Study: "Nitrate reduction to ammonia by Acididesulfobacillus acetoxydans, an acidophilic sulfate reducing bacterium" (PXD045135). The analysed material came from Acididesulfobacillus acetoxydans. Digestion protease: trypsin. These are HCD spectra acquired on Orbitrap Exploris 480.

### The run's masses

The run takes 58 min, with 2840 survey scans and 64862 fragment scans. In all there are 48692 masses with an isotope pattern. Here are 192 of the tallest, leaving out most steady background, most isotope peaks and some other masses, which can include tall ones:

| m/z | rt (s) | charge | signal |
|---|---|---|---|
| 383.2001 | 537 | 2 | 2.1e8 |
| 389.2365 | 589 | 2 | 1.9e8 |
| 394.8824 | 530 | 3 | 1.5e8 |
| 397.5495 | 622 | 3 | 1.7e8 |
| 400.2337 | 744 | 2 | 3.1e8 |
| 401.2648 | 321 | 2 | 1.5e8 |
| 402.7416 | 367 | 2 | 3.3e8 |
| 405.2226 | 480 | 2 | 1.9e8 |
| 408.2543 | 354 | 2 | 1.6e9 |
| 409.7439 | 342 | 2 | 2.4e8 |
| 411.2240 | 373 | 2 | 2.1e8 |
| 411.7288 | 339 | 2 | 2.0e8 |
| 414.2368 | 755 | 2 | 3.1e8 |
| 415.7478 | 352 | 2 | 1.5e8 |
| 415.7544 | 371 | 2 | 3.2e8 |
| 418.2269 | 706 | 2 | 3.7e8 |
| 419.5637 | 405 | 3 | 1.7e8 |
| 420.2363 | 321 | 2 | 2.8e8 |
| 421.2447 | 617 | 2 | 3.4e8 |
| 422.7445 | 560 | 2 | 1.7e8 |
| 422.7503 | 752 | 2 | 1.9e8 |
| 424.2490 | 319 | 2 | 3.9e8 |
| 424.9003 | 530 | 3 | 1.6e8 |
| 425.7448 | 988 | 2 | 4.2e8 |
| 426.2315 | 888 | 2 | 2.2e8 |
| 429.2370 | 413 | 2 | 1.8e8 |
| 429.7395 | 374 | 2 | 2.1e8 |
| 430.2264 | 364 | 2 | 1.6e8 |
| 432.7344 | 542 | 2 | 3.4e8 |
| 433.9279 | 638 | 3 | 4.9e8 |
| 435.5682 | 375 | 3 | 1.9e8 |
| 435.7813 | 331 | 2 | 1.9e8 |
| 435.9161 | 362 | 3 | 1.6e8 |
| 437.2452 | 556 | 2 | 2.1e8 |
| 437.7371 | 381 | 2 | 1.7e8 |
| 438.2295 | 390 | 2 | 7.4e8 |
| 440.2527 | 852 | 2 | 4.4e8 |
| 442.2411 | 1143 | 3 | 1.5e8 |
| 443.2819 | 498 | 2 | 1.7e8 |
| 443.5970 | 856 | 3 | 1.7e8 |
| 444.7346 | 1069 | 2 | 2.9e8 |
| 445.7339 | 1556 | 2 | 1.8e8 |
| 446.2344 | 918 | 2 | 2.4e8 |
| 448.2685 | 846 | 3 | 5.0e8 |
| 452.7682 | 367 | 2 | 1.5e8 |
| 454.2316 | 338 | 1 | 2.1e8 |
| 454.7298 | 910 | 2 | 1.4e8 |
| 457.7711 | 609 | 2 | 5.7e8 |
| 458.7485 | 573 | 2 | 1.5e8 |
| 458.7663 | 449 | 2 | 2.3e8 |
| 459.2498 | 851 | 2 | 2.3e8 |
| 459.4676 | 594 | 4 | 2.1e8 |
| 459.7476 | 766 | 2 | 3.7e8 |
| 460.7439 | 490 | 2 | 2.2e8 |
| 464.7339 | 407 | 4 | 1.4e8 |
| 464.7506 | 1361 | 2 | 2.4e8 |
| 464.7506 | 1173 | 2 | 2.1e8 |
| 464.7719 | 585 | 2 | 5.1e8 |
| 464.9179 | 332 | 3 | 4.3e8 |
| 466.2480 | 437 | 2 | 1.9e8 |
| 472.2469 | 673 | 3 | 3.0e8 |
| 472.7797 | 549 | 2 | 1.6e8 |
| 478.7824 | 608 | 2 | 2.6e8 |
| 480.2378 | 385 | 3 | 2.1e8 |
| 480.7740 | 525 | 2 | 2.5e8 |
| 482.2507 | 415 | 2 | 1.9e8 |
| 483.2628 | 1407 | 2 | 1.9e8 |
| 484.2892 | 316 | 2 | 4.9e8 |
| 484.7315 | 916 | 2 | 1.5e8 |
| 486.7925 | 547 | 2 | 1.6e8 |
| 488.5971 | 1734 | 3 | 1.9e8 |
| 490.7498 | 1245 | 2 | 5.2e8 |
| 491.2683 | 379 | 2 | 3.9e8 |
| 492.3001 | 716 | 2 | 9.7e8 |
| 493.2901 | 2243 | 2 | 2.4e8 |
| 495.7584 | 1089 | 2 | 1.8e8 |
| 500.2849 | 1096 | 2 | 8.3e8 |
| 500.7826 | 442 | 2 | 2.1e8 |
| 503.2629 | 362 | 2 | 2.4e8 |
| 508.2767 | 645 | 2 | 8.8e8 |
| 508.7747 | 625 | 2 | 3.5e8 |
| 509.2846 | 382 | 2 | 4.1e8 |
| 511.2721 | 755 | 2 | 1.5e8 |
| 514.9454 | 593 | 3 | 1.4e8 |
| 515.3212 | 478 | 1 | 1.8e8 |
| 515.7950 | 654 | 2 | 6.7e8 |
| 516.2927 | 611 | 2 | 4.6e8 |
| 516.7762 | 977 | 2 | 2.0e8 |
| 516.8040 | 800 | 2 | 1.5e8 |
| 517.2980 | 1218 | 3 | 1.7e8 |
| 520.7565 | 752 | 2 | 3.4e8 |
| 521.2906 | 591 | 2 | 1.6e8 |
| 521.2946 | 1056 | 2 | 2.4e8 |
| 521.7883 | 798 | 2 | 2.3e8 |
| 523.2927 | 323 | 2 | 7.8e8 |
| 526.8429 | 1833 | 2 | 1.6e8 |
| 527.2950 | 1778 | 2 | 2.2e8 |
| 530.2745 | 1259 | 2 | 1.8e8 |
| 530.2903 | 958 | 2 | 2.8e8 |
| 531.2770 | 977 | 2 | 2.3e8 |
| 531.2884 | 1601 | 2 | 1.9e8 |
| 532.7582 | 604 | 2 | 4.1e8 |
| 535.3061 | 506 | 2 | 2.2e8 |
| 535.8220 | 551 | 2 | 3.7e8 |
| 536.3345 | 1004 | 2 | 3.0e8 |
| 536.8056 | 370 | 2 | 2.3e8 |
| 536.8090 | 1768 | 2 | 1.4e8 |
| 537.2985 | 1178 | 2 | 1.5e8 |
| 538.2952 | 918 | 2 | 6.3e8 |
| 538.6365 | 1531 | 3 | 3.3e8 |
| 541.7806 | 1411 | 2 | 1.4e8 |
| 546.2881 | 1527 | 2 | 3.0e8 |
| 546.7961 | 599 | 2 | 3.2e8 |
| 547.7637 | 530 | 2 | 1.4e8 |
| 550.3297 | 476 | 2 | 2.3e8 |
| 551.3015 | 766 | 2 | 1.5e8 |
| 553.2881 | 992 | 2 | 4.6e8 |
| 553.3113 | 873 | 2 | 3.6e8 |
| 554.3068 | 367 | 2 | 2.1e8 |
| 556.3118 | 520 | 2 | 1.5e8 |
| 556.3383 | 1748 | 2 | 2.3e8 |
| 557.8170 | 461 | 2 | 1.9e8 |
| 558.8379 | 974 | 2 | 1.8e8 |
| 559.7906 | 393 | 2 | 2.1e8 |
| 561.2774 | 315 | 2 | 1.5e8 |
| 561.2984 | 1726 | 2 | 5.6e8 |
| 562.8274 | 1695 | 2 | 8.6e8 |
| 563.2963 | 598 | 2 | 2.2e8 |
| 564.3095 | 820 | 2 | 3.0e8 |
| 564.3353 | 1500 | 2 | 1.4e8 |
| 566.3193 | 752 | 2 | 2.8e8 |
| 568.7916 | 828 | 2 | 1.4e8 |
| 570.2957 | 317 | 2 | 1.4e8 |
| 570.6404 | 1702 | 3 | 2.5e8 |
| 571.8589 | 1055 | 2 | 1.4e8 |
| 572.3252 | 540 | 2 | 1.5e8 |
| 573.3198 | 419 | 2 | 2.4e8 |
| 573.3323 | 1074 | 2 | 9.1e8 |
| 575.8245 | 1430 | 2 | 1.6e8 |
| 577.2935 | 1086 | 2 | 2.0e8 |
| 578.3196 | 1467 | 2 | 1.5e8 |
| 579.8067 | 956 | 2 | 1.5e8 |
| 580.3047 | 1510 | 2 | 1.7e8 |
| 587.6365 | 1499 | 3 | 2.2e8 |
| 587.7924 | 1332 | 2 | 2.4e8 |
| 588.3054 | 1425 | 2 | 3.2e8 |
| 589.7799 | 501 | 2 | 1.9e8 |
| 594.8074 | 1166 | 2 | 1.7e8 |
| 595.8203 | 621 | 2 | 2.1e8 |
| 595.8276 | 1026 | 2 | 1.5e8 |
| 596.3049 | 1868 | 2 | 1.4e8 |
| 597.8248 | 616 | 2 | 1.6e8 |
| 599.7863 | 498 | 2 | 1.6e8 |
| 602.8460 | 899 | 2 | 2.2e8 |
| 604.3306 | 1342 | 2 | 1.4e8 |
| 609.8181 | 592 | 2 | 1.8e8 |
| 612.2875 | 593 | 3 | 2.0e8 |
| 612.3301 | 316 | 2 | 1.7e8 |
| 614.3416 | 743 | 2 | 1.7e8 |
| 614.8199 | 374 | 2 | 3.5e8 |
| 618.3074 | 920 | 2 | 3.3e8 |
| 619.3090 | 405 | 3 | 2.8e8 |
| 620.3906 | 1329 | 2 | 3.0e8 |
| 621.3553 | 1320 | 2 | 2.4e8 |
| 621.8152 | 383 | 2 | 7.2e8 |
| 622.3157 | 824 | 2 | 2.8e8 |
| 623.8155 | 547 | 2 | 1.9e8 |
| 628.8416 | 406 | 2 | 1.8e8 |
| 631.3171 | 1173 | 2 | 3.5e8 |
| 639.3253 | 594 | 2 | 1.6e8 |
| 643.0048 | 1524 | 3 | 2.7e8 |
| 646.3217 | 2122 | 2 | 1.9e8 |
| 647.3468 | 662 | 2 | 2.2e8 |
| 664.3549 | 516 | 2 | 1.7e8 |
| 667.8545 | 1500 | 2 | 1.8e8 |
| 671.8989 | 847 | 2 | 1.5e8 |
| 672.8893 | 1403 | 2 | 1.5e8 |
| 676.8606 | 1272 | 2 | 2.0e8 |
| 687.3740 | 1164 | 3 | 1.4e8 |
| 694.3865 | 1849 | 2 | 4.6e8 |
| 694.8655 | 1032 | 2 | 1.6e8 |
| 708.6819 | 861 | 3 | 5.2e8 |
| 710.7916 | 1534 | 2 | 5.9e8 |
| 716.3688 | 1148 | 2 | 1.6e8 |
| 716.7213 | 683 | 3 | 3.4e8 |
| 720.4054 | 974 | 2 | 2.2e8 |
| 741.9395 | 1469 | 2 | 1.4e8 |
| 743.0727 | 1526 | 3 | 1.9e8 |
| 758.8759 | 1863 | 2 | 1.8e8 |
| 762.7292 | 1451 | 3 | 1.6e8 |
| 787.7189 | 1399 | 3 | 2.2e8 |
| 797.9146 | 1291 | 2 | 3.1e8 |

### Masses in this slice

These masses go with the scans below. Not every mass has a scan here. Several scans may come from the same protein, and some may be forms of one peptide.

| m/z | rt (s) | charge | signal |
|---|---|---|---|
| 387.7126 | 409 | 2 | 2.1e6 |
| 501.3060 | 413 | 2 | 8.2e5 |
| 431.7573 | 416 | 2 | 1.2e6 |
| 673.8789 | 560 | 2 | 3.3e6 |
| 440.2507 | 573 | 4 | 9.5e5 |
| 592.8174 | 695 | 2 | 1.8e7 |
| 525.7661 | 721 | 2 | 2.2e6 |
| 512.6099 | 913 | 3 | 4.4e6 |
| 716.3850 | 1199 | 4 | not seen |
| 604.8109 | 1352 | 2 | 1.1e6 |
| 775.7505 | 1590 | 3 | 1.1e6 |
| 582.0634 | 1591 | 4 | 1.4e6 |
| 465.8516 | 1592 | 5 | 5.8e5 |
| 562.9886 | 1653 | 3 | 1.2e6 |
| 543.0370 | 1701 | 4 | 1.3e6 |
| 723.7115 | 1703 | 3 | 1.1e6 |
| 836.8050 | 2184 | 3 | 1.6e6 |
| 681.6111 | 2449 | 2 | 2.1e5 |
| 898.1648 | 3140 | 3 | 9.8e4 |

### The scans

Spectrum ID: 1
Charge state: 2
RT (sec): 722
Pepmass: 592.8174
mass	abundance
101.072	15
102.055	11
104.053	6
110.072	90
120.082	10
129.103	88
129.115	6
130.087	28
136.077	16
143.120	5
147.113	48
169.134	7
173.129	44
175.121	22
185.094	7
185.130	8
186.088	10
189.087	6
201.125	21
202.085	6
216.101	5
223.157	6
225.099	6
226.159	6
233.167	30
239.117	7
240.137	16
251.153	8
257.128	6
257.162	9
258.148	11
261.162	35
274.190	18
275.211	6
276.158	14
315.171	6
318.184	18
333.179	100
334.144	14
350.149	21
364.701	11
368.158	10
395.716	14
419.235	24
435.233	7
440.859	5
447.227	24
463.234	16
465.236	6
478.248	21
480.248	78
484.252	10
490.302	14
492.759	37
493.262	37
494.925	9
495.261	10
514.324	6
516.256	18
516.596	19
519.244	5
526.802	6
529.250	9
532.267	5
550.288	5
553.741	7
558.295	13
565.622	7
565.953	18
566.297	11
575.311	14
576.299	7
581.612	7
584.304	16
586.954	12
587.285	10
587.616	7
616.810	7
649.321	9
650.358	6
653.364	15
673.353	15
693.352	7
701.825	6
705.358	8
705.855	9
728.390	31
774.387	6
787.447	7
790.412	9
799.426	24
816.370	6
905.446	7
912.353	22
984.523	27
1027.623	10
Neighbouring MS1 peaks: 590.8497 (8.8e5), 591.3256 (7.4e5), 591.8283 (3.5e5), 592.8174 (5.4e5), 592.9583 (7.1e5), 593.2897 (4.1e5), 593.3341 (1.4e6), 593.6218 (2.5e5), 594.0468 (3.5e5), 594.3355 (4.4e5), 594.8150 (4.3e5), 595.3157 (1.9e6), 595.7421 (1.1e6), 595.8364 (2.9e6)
Peak assignments: 175.121 y1 +R | 478.248 y4 +TMA | 728.390 y6 +HL | 364.701 y6 2+ | 799.426 y7 +A | 984.523 y9 +GQ | 492.759 y9 2+ | 201.125 b2 +SI | 258.148 b3 +G | 484.252 y9-NH3 2+ | 240.137 b3-H2O | 576.299 b6-H2O | 395.716 b8-H2O 2+ | 173.129 a2 | 584.304 p-NH3 2+ | 257.128 internal GQA | 101.072 Imm-Q | 104.053 Imm-M | 110.072 Imm-H | 129.115 Imm-R | 493.262 y9 2+ isotope
Peptide call: SIGQAHLTMAR (0.99)

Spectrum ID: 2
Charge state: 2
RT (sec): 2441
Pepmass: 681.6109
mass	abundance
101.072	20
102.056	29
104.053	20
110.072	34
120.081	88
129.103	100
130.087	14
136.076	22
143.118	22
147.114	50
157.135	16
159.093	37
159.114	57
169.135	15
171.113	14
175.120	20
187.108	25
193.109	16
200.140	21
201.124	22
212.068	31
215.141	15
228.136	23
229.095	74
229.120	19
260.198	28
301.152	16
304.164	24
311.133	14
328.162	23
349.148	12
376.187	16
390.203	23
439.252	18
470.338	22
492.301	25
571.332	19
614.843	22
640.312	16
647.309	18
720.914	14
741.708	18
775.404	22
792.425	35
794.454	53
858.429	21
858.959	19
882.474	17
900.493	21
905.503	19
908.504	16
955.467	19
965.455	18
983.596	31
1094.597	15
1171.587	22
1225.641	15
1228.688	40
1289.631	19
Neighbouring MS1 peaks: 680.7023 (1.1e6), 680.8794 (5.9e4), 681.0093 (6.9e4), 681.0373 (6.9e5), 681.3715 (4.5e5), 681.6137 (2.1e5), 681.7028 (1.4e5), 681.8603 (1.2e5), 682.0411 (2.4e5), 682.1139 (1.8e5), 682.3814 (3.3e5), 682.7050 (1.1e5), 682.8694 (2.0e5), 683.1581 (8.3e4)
Peak assignments: nothing assigned
Peptide call: unassigned

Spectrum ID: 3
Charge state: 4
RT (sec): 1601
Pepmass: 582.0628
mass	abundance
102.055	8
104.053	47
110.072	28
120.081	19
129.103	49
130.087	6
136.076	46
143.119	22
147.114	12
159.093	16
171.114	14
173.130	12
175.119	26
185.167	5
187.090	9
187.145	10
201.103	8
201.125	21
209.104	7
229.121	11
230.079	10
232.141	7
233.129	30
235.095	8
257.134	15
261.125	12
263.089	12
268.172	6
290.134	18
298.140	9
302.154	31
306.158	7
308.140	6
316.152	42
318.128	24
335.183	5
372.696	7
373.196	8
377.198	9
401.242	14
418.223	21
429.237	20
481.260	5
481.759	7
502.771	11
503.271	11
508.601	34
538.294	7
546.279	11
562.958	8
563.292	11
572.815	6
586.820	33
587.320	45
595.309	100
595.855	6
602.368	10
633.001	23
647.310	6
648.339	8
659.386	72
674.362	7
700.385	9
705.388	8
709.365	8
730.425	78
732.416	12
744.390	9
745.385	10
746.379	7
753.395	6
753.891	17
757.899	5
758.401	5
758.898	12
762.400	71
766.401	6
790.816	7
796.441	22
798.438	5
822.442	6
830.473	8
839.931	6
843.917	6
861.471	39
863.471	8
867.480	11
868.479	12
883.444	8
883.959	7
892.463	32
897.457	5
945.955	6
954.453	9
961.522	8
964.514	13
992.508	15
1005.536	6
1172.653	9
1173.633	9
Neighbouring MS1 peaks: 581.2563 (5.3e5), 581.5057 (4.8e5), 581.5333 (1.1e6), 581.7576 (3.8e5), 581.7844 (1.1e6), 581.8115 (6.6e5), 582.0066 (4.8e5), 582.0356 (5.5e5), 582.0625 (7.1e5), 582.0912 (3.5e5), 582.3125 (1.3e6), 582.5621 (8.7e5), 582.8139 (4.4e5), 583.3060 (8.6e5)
Peak assignments: 175.119 y1 +R | 335.183 y6 2+ | 762.400 y13 2+ | 508.601 y13 3+ | 843.917 y14 2+ +Y | 562.958 y14 3+ | 892.463 y15 2+ +P | 595.309 y15 3+ | 633.001 y16 3+ +L | 1005.536 y17 2+ +L | 201.125 b2 +LS | 316.152 b3 +D | 429.237 b4 +L | 753.395 y13-H2O 2+ | 753.891 y13-NH3 2+ | 883.444 y15-H2O 2+ | 883.959 y15-NH3 2+ | 298.140 b3-H2O | 173.130 a2 | 401.242 a4 | 102.055 Imm-E | 104.053 Imm-M | 110.072 Imm-H | 136.076 Imm-Y | 563.292 y14 3+ isotope
Peptide call: LSDLLPYPMIVREEGSGHRR (0.90)
Likely also present: GIMMAGGGSLLR, 2+, precursor 581.81. Ions: 171.114 b2 | 302.154 b3 | 602.368 y6 | 659.386 y7 | 730.425 y8 | 861.471 y9 | 992.508 y10

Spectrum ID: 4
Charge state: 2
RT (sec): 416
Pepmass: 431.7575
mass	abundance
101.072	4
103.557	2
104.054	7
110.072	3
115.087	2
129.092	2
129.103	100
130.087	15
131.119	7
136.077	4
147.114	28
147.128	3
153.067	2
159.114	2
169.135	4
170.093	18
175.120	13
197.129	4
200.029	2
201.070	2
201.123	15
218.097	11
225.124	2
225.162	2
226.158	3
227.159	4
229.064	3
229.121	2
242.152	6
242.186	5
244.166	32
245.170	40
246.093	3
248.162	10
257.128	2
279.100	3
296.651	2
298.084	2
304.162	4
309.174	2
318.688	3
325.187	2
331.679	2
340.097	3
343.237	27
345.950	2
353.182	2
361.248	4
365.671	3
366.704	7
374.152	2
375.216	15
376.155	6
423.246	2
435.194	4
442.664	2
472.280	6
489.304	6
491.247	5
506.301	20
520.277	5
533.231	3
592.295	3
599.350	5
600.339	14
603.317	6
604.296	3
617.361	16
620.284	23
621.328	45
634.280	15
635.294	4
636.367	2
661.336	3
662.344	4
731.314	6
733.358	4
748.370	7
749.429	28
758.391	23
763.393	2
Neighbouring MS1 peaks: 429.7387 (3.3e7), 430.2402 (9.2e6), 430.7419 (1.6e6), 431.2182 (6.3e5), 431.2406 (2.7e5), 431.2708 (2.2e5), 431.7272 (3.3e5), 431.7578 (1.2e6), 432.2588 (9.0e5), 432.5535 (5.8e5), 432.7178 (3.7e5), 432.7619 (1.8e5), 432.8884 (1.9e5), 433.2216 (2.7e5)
Peak assignments: 147.114 y1 +K | 343.237 y3 +PV | 506.301 y4 +Y | 621.328 y5 +D | 749.429 y6 +K | 375.216 y6 2+ | 242.186 b2 +LK | 520.277 b4 +DY | 309.174 b5 2+ +P | 129.103 y1-H2O | 130.087 y1-NH3 | 603.317 y5-H2O | 604.296 y5-NH3 | 366.704 y6-NH3 2+ | 225.162 b2-NH3 | 423.246 p-NH3 2+ | 376.155 internal DYP | 136.077 Imm-Y
Peptide call: LKDYPVK (0.95)

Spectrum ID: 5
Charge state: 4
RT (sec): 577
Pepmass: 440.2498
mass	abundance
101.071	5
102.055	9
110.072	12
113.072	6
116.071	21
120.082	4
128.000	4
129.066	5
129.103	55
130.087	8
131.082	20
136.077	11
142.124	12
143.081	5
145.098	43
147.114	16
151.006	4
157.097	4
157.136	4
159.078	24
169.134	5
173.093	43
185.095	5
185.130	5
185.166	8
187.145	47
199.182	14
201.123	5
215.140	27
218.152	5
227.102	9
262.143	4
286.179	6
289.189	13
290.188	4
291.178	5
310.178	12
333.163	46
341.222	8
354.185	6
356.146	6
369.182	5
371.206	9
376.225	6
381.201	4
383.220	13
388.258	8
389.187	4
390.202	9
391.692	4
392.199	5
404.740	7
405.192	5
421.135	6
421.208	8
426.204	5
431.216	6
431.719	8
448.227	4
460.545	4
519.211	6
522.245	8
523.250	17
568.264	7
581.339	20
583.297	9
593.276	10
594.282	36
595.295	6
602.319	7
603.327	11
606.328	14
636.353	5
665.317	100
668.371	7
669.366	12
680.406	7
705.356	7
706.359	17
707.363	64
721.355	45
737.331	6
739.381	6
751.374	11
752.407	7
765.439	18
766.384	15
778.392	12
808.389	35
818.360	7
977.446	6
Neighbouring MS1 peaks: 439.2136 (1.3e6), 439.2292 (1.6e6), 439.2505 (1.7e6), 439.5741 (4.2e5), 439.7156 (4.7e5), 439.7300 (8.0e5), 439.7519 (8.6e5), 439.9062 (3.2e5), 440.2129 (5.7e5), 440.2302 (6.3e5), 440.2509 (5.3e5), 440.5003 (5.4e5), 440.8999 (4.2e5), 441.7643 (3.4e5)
Peak assignments: 147.114 y1 +K | 371.206 y3 +HS | 581.339 y5 +PL | 291.178 y5 2+ | 668.371 y6 +S | 765.439 y7 +P | 383.220 y7 2+ | 341.222 b3 +LLN | 129.103 y1-H2O | 130.087 y1-NH3 | 354.185 y3-NH3 | 636.353 y12-H2O 2+ | 199.182 a2 | 101.071 Imm-Q | 110.072 Imm-H
Peptide call: LLNQRPSPSPSPLHSK (0.90)

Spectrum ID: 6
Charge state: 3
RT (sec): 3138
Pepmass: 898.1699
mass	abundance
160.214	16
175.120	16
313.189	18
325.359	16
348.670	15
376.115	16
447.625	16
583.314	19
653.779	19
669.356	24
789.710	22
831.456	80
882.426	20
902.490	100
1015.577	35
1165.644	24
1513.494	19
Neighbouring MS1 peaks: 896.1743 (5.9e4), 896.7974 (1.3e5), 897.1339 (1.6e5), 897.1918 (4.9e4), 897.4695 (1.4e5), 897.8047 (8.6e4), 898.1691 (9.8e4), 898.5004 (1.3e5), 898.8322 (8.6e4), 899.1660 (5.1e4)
Peak assignments: 175.120 y1 +R | 831.456 y8 | 902.490 y9 +A | 1015.577 y10 +I | 313.189 b3 +QAL | 669.356 b7
Peptide call: QALAEGVSPQAIINDGLIAGMNVVGVR (0.90)

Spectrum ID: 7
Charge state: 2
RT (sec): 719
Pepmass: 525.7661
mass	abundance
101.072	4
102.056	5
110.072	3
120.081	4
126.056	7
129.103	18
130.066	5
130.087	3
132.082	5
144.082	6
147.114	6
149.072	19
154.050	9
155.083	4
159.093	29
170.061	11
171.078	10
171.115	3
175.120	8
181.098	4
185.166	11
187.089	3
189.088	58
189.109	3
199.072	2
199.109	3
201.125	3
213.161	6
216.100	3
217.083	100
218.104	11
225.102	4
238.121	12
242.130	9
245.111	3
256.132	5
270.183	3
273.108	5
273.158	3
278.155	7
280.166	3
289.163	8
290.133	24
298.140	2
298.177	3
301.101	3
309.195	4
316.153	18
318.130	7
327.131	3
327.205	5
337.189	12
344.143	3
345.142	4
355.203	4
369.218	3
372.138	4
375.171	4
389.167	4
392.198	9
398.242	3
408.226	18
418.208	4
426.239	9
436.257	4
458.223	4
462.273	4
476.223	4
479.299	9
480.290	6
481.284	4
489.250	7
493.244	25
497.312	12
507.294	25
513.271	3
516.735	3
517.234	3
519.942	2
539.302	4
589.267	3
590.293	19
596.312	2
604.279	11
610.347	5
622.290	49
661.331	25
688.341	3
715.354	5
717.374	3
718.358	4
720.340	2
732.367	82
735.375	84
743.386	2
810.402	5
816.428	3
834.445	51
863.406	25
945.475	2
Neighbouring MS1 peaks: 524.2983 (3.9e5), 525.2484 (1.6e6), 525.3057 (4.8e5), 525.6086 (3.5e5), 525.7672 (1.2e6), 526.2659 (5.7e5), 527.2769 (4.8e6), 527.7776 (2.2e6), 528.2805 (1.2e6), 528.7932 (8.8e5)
Peak assignments: 147.114 y1 +K | 278.155 y2 +M | 392.198 y3 +N | 493.244 y4 +T | 622.290 y5 +E | 735.375 y6 +L | 834.445 y7 +V | 217.083 b2 +SE | 316.153 b3 +V | 129.103 y1-H2O | 130.087 y1-NH3 | 375.171 y3-NH3 | 476.223 y4-NH3 | 238.121 y4-H2O 2+ | 604.279 y5-H2O | 816.428 y7-H2O | 945.475 y8-H2O | 199.072 b2-H2O | 298.140 b3-H2O | 189.088 a2 | 185.166 internal VL-CO | 213.161 internal VL | 216.100 internal TN | 327.131 internal ETN-H2O | 345.142 internal ETN | 102.056 Imm-E
Peptide call: SEVLETNMK (0.99)
Likely also present: WMAATAENR, 2+, precursor 525.25. Ions: 175.120 y1 | 289.163 y2 | 318.130 b2 | 389.167 b3 | 418.208 y3 | 590.293 y5 | 661.331 y6 | 732.367 y7 | 863.406 y8

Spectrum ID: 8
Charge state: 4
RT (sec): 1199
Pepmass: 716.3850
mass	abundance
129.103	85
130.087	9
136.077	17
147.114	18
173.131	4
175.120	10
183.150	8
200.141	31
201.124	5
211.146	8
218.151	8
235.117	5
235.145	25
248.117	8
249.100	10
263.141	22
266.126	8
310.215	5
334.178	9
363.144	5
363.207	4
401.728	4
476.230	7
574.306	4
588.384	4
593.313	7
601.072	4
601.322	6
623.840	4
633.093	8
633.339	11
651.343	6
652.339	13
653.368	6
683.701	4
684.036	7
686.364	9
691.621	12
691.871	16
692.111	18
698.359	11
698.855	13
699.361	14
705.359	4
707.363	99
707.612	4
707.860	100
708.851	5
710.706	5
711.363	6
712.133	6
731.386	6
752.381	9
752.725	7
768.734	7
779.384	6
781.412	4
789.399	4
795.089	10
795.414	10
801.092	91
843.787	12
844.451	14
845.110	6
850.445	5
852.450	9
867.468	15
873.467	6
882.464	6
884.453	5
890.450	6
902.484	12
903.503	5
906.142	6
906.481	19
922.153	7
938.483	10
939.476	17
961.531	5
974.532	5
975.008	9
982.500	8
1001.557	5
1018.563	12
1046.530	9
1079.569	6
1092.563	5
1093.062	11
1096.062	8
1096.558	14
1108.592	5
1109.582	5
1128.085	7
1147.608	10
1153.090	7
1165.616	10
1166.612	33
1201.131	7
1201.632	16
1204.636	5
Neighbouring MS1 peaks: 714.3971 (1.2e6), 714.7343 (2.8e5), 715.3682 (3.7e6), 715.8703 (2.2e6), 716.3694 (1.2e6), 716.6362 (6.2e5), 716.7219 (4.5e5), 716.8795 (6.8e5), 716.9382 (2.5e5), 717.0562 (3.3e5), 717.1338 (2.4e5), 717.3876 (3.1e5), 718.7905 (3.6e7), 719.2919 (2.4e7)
Peak assignments: 147.114 y1 +K | 218.151 y2 +A | 401.728 y7 2+ | 686.364 y12 2+ | 593.313 y15 3+ +SRY | 982.500 y17 2+ +GE | 1046.530 y18 2+ +Q | 1096.062 y19 2+ +V | 768.734 y20 3+ +L | 1201.131 y21 2+ +P | 801.092 y21 3+ | 843.787 y22 3+ +K | 633.093 y22 4+ | 867.468 y23 3+ +A | 691.621 y24 4+ +Y | 263.141 b2 +VY | 334.178 b3 +A | 882.464 b23 3+ | 906.142 b24 3+ +A | 129.103 y1-H2O | 130.087 y1-NH3 | 200.141 y2-H2O | 201.124 y2-NH3 | 235.145 a2 | 712.133 p-NH3 4+ | 310.215 internal PLV | 363.207 internal YAK | 136.077 Imm-Y | 633.339 y22 4+ isotope | 691.871 y24 4+ isotope | 906.481 b24 3+ isotope | 1096.558 y19 2+ isotope | 1201.632 y21 2+ isotope
Peptide call: VYAKPLVQGESRYPLTEEERDAIAK (0.99)
Likely also present: VTKEETTIVEGSGQTAEIKK, 3+, precursor 716.72. Ions: 902.484 b8 | 1001.557 b9 | 1018.563 y10 | 1147.608 y11

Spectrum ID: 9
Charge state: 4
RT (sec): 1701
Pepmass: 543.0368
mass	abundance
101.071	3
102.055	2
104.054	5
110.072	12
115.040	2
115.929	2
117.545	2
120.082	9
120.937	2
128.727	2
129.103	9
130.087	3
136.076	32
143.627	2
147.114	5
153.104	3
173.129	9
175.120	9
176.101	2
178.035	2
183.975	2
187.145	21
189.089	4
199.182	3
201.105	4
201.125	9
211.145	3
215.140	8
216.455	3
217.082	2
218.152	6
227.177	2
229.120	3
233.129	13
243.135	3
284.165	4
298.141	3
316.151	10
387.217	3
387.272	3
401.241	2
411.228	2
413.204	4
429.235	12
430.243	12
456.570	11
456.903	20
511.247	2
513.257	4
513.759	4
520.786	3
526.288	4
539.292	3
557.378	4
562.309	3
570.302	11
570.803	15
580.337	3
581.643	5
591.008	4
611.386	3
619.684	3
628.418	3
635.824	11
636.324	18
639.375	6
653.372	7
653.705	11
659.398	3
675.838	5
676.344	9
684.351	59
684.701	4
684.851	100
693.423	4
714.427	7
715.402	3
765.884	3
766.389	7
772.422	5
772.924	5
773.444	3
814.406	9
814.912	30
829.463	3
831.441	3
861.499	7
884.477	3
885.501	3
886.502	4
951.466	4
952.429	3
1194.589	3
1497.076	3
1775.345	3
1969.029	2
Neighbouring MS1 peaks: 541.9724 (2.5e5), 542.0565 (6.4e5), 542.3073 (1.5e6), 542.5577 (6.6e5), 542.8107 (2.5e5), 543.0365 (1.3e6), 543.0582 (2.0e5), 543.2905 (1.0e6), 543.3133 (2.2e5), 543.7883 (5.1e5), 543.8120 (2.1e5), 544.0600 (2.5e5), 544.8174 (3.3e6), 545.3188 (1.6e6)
Relative to scan 3, this peptide measures about 156.10 Da lighter. Recurring here: scan 3's b2, b3, b4 and y1. Shifted by that mass, divided by the ion's charge: scan 3's y13 2+ to 684.351 (y12 2+ here), y13 3+ to 456.570 (y12 3+ here), y15 2+ to 814.406 (y14 2+ here).
Peak assignments: 175.120 y1 +R | 513.257 y5 | 513.759 y9 2+ | 570.302 y10 2+ +I | 635.824 y11 2+ +M | 684.351 y12 2+ +P | 456.570 y12 3+ | 765.884 y13 2+ +Y | 814.406 y14 2+ +P | 1969.029 y17 +DLL | 201.125 b2 +LS | 316.151 b3 +D | 429.235 b4 +L | 639.375 b6 +LP | 675.838 y12-NH3 2+ | 298.141 b3-H2O | 411.228 b4-H2O | 173.129 a2 | 401.241 a4 | 102.055 Imm-E | 104.054 Imm-M | 110.072 Imm-H | 136.076 Imm-Y | 570.803 y10 2+ isotope
Peptide call: LSDLLPYPMIVREEGSGHR (0.99)

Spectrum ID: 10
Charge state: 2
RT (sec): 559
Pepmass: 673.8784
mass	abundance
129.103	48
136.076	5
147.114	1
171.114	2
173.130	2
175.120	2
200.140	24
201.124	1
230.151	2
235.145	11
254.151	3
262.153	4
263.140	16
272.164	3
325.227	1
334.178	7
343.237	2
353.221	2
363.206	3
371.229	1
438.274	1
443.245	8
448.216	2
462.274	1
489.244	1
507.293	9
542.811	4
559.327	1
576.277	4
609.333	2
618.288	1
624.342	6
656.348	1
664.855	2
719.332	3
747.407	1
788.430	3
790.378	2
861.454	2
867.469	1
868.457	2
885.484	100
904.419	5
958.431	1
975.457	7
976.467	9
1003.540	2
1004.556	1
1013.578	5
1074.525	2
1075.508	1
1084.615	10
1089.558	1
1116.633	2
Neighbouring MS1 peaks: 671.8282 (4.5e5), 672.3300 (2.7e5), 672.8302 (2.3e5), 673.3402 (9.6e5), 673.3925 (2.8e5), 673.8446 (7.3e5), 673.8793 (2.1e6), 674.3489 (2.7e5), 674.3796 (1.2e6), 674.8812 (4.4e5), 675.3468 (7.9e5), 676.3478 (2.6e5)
Compared with scan 8, the neutral mass is about 1515.77 Da lighter. The peaks in common include that scan's b2 and b3. Shifted by that mass, divided by the ion's charge: that scan's y21 2+ to 443.245 (y8 2+ here).
Peak assignments: 175.120 y1 +R | 262.153 y2 +S | 448.216 y4 +GE | 576.277 y5 +Q | 788.430 y7 +LV | 885.484 y8 +P | 443.245 y8 2+ | 1013.578 y9 +K | 507.293 y9 2+ | 1084.615 y10 +A | 542.811 y10 2+ | 624.342 y11 2+ +Y | 263.140 b2 +VY | 334.178 b3 +A | 462.274 b4 +K | 559.327 b5 +P | 867.469 y8-H2O | 868.457 y8-NH3 | 235.145 a2 | 200.140 internal AK | 363.206 internal YAK | 438.274 internal PLVQ | 136.076 Imm-Y
Peptide call: VYAKPLVQGESR (0.99)
Likely also present: VATVANATEGEAGR, 2+, precursor 673.34. Ions: 171.114 b2 | 272.164 b3 | 371.229 b4 | 489.244 y5 | 618.288 y6 | 719.332 y7 | 790.378 y8 | 904.419 y9 | 975.457 y10 | 1074.525 y11

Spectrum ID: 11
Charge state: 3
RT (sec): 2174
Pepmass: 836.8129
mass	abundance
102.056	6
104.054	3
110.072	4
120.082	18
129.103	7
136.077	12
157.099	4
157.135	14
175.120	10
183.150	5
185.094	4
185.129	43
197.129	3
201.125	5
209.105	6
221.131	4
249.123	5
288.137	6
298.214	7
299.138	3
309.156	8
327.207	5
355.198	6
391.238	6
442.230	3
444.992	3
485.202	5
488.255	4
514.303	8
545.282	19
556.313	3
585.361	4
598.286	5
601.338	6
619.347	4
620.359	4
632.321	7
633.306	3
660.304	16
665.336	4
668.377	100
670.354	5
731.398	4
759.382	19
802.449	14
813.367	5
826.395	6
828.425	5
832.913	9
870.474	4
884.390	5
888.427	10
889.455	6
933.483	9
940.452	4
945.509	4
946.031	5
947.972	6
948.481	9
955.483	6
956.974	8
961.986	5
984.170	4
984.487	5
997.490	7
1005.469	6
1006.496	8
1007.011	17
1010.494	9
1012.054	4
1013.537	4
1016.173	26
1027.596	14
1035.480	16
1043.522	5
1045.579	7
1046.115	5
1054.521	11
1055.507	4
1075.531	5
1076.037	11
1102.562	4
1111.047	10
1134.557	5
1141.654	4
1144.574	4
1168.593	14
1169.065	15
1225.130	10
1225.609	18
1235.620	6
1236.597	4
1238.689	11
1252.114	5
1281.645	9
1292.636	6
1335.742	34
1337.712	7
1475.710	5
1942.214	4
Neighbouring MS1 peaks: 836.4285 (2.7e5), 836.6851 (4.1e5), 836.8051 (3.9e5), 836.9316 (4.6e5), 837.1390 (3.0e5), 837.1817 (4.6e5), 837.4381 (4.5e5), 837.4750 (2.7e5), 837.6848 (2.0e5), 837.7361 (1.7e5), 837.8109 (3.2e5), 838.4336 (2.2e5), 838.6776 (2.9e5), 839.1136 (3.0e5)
Peak assignments: 175.120 y1 +R | 1027.596 y9 | 514.303 y9 2+ | 1141.654 y10 +N | 1238.689 y11 +P | 1335.742 y12 +P | 668.377 y12 2+ | 945.509 y18 2+ | 1045.579 y20 2+ +TV | 249.123 b2 +FT | 619.347 b6 | 288.137 b3-H2O | 601.338 b6-H2O | 221.131 a2 | 309.156 internal PPN | 355.198 internal SGPI | 102.056 Imm-E | 120.082 Imm-F
Peptide call: FTGLTVLSSGPIPPNPAELLNSKR (0.90)
Likely also present: IAIPSNGELLDAHFGRAQAFTVFEVDGNQAR, 4+, precursor 836.68. Ions: 185.129 b2 | 298.214 b3 | 545.282 y5 | 660.304 y6 | 759.382 y7 | 1134.557 y10

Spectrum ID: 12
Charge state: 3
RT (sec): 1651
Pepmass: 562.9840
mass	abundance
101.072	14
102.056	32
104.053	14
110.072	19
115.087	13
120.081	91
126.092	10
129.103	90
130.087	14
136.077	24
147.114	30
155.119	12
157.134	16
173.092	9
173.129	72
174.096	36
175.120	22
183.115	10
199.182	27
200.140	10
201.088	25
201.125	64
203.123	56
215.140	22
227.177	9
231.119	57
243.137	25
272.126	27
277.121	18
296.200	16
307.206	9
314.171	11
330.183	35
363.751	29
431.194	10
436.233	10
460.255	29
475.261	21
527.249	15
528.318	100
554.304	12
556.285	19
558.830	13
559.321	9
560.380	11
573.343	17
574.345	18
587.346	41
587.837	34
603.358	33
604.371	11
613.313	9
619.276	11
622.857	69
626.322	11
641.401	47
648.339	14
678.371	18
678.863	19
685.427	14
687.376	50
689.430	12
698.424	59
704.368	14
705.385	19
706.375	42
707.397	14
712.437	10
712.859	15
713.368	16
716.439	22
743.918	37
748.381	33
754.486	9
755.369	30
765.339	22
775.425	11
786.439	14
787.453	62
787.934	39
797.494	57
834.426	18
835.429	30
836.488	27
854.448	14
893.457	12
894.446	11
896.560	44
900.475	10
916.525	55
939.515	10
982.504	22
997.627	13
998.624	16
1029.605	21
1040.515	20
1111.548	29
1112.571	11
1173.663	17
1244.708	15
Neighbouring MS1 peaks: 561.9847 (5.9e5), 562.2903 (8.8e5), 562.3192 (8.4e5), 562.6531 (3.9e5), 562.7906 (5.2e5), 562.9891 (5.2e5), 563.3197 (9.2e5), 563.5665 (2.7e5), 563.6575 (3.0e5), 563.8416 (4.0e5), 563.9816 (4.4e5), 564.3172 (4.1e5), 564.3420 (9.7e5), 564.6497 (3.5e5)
Peak assignments: 175.120 y1 +R | 475.261 y4 +NSV | 603.358 y5 +K | 716.439 y6 +I | 916.525 y8 +EA | 1029.605 y9 +I | 558.830 y10 2+ +S | 1173.663 y11 +G | 1244.708 y12 +A | 622.857 y12 2+ | 687.376 y13 2+ +E | 743.918 y14 2+ +L | 201.125 b2 +IS | 900.475 b9 | 707.397 b14 2+ | 698.424 y6-H2O | 678.371 y13-H2O 2+ | 678.863 y13-NH3 2+ | 183.115 b2-H2O | 296.200 b3-H2O | 173.129 a2 | 314.171 internal LEA | 102.056 Imm-E
Peptide call: ISLEAGSIEAIKNSVR (0.90)

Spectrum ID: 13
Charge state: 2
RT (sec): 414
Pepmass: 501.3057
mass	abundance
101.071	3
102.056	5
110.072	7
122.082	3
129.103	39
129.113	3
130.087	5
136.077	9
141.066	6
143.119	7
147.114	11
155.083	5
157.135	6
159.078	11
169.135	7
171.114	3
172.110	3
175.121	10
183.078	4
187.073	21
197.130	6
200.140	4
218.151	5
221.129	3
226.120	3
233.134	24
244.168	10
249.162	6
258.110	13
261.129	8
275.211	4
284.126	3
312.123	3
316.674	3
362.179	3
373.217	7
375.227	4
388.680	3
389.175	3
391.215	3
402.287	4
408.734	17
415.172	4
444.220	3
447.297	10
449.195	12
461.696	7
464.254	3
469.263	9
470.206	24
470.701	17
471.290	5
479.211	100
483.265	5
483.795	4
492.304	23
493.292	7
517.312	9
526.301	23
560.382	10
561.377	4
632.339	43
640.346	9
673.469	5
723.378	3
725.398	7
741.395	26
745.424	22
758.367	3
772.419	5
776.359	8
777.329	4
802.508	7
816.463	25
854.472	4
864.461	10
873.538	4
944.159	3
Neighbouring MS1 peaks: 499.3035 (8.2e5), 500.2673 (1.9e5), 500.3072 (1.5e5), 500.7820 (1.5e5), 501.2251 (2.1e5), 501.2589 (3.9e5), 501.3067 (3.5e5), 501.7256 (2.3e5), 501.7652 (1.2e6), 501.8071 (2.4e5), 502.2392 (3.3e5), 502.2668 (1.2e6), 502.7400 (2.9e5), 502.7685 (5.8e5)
Peak assignments: 147.114 y1 +K | 275.211 y2 +K | 447.297 y4 +TA | 560.382 y5 +I | 673.469 y6 +L | 802.508 y7 +E | 873.538 y8 +A | 129.103 y1-H2O | 130.087 y1-NH3 | 183.078 b2-NH3 | 312.123 b3-NH3 | 101.071 a1 | 172.110 a2 | 492.304 p-H2O 2+ | 102.056 Imm-E
Peptide call: QAELITAKK (0.90)

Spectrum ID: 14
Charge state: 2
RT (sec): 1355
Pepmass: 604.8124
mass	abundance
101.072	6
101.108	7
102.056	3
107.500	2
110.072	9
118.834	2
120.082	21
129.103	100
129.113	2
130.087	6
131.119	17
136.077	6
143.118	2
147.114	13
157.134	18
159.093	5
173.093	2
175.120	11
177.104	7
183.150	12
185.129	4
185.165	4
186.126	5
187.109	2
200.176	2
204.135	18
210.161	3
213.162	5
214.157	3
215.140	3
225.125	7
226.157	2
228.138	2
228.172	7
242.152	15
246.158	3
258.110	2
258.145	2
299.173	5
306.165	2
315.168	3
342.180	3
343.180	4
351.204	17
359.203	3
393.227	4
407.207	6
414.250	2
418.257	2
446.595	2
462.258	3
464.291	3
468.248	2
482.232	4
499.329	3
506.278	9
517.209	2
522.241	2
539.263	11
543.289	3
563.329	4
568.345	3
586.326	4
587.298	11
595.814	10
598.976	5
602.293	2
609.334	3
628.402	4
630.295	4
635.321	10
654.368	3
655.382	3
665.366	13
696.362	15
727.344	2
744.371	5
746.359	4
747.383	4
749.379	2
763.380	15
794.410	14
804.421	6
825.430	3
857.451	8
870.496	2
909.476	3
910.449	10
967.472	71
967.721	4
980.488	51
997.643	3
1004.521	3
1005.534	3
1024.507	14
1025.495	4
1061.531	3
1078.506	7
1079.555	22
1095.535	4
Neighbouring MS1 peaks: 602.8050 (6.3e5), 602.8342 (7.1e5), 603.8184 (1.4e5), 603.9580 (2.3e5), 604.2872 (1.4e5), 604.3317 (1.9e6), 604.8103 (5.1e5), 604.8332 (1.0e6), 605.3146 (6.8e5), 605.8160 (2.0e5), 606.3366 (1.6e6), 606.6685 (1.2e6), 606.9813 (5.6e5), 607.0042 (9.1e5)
Peak assignments: 175.120 y1 +R | 306.165 y2 +M | 407.207 y3 +T | 506.278 y4 +V | 635.321 y5 +E | 763.380 y6 +Q | 910.449 y7 +F | 967.472 y8 +G | 1095.535 y9 +Q | 242.152 b2 +LQ | 299.173 b3 +G | 746.359 y6-NH3 | 1078.506 y9-NH3 | 539.263 y9-H2O 2+ | 225.125 b2-NH3 | 214.157 a2 | 101.072 Imm-Q | 102.056 Imm-E | 120.082 Imm-F | 129.113 Imm-R
Peptide call: LQGFQEVTMR (0.99)
Likely also present: KVWESNIFGK, 2+, precursor 604.33. Ions: 147.114 y1 | 204.135 y2 | 228.172 b2 | 351.204 y3 | 414.250 b3 | 464.291 y4 | 665.366 y6 | 744.371 b6 | 794.410 y7 | 857.451 b7 | 980.488 y8 | 1004.521 b8 | 1079.555 y9

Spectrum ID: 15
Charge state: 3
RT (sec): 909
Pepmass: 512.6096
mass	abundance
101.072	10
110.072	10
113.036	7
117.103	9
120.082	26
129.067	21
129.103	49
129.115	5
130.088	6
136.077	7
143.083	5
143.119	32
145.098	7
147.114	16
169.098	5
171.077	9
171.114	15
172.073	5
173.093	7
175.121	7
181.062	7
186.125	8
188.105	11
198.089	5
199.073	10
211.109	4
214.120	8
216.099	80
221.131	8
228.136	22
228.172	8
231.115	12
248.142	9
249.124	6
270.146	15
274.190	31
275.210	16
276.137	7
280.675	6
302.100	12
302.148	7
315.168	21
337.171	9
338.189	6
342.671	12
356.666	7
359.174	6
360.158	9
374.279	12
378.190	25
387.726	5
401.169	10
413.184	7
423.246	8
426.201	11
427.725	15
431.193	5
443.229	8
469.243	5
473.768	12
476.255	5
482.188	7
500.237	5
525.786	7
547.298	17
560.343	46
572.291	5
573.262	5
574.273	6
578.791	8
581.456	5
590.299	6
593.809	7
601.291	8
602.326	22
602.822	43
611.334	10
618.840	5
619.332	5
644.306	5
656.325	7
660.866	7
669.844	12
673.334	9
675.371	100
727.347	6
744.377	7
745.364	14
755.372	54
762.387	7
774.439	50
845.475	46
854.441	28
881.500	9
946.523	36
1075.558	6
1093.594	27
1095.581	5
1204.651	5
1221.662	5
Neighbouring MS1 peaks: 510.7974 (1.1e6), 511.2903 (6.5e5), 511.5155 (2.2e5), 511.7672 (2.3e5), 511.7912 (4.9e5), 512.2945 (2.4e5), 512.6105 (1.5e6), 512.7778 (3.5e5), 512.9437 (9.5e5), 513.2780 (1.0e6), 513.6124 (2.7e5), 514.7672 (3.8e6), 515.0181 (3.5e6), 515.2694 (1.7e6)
Peak assignments: 147.114 y1 +K | 275.210 y2 +K | 374.279 y3 +V | 560.343 y5 +GE | 280.675 y5 2+ | 675.371 y6 +D | 338.189 y6 2+ | 774.439 y7 +V | 387.726 y7 2+ | 845.475 y8 +A | 423.246 y8 2+ | 946.523 y9 +T | 473.768 y9 2+ | 1093.594 y10 +F | 547.298 y10 2+ | 1221.662 y11 +Q | 611.334 y11 2+ | 660.866 y12 2+ +V | 216.099 b2 +TN | 315.168 b3 +V | 443.229 b4 +Q | 590.299 b5 +F | 762.387 b7 +TA | 129.103 y1-H2O | 130.088 y1-NH3 | 602.326 y11-H2O 2+ | 602.822 y11-NH3 2+ | 198.089 b2-H2O | 199.073 b2-NH3 | 426.201 b4-NH3 | 572.291 b5-H2O | 573.262 b5-NH3 | 673.334 b6-H2O | 744.377 b7-H2O | 745.364 b7-NH3 | 188.105 a2 | 143.119 internal AV-CO | 145.098 internal TA-CO | 171.114 internal AV | 173.093 internal TA | 186.125 internal NV-CO | 214.120 internal NV | 221.131 internal FT-CO | 228.136 internal VQ | 228.172 internal VK | 231.115 internal FT-H2O | 248.142 internal QF-CO | 249.124 internal FT | 276.137 internal QF | 302.100 internal DGE | 401.169 internal VDGE | 476.255 internal VQFT | 101.072 Imm-Q | 120.082 Imm-F
Peptide call: TNVQFTAVDGEVKK (0.99)

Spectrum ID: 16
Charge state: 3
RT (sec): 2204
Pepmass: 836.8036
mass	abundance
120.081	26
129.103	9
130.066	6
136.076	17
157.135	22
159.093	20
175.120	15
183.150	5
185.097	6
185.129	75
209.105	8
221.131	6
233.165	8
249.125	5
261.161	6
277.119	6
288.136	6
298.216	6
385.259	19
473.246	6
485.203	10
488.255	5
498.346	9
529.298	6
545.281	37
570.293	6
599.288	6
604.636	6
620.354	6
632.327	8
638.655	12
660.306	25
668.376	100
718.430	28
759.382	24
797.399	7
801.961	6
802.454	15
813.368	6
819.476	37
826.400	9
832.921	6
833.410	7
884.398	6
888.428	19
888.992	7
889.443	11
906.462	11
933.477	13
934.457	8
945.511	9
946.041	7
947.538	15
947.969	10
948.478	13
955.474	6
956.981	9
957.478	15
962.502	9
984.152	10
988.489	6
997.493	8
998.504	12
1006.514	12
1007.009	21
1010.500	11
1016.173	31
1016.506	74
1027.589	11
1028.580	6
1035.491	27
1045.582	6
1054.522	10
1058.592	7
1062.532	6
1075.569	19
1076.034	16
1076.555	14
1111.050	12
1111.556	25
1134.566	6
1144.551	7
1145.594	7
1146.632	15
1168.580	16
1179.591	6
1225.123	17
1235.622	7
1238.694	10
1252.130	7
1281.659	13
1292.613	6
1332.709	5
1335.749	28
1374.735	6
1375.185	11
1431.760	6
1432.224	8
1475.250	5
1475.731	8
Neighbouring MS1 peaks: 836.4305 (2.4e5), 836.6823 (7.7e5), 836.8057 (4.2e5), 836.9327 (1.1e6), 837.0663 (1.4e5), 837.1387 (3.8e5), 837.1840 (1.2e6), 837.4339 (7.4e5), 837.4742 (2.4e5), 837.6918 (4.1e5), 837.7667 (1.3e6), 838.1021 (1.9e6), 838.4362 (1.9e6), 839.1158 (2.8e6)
The same precursor as scan 11 and at about the same time. Recurring here: that scan's b2, y1, y9, y11, y12, y12 2+ and y20 2+.
Peak assignments: 175.120 y1 +R | 1027.589 y9 | 1238.694 y11 +PN | 1335.749 y12 +P | 668.376 y12 2+ | 801.961 y15 2+ +GPI | 888.992 y17 2+ +SS | 1045.582 y20 2+ +TVL | 249.125 b2 +FT | 819.476 b8 | 288.136 b3-H2O | 945.511 b10-H2O | 221.131 a2 | 120.081 Imm-F
Peptide call: FTGLTVLSSGPIPPNPAELLNSKR (0.90)
Likely also present: IAIPSNGELLDAHFGRAQAFTVFEVDGNQAR, 4+, precursor 836.68. Ions: 185.129 b2 | 298.216 b3 | 545.281 y5 | 660.306 y6 | 759.382 y7 | 888.428 y8 | 1035.491 y9 | 1134.566 y10

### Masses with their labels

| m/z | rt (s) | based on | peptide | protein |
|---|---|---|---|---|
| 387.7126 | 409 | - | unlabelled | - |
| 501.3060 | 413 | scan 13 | QAELITAKK | HTH ArsR-type DNA-binding domain protein (A0A8S0WPY1) |
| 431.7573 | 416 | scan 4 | LKDYPVK | Cobalamin (Vitamin B12)-binding domain protein (A0A8S0WNL6) |
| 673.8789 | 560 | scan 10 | VYAKPLVQGESR | DUF4446 family protein (A0A8S0WVR8) |
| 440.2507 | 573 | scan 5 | LLNQRPSPSPSPLHSK | HTH ArsR-type DNA-binding domain protein (A0A8S0WPY1) |
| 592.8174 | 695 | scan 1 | SIGQAHLTMAR | UPF0340 protein DEACI_0367 (A0A8S0X334) |
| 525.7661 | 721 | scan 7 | SEVLETNMK | DUF4446 family protein (A0A8S0WVR8) |
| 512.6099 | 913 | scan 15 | TNVQFTAVDGEVKK | non-specific protein-tyrosine kinase (A0A8S0X7B2) |
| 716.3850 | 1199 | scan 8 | VYAKPLVQGESRYPLTEEERDAIAK | DUF4446 family protein (A0A8S0WVR8) |
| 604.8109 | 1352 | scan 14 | LQGFQEVTMR | Bacterial regulatory proteins, tetR family (A0A8S0WQJ0) |
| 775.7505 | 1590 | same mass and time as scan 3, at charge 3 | LSDLLPYPMIVREEGSGHRR | Transcription regulator HTH, LysR (A0A8S0WFQ0) |
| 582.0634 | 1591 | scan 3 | LSDLLPYPMIVREEGSGHRR | Transcription regulator HTH, LysR (A0A8S0WFQ0) |
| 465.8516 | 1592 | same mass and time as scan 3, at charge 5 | LSDLLPYPMIVREEGSGHRR | Transcription regulator HTH, LysR (A0A8S0WFQ0) |
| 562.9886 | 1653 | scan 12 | ISLEAGSIEAIKNSVR | Transcription regulator HTH, LysR (A0A8S0WFQ0) |
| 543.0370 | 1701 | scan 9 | LSDLLPYPMIVREEGSGHR | Transcription regulator HTH, LysR (A0A8S0WFQ0) |
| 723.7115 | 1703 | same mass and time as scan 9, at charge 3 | LSDLLPYPMIVREEGSGHR | Transcription regulator HTH, LysR (A0A8S0WFQ0) |
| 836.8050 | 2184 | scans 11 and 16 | FTGLTVLSSGPIPPNPAELLNSKR | non-specific protein-tyrosine kinase (A0A8S0X7B2) |
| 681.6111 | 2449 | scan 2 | unlabelled | - |
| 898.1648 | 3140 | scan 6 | QALAEGVSPQAIINDGLIAGMNVVGVR | Cobalamin (Vitamin B12)-binding domain protein (A0A8S0WNL6) |

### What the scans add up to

- Scans 3, 9 and 12: 3 peptides of Transcription regulator HTH, LysR (DEACI_1906, A0A8S0WFQ0). These scans cover residues 182-201 and 219-234 of its 311 residues.
- Scans 4 and 6: 2 peptides of Cobalamin (Vitamin B12)-binding domain protein (DEACI_2060, A0A8S0WNL6). These scans cover residues 25-51 and 163-169 of its 207 residues.
- Scans 5 and 13: 2 peptides of HTH ArsR-type DNA-binding domain protein (DEACI_1994, A0A8S0WPY1). These scans cover residues 56-64 and 100-115 of its 126 residues.
- Scans 7, 8 and 10: 3 peptides of DUF4446 family protein (DEACI_0440, A0A8S0WVR8). These scans cover residues 66-74 and 136-160 of its 167 residues.
- Scans 11, 15 and 16: 2 peptides of non-specific protein-tyrosine kinase (DEACI_2068, A0A8S0X7B2). These scans cover residues 25-38 and 111-134 of its 247 residues.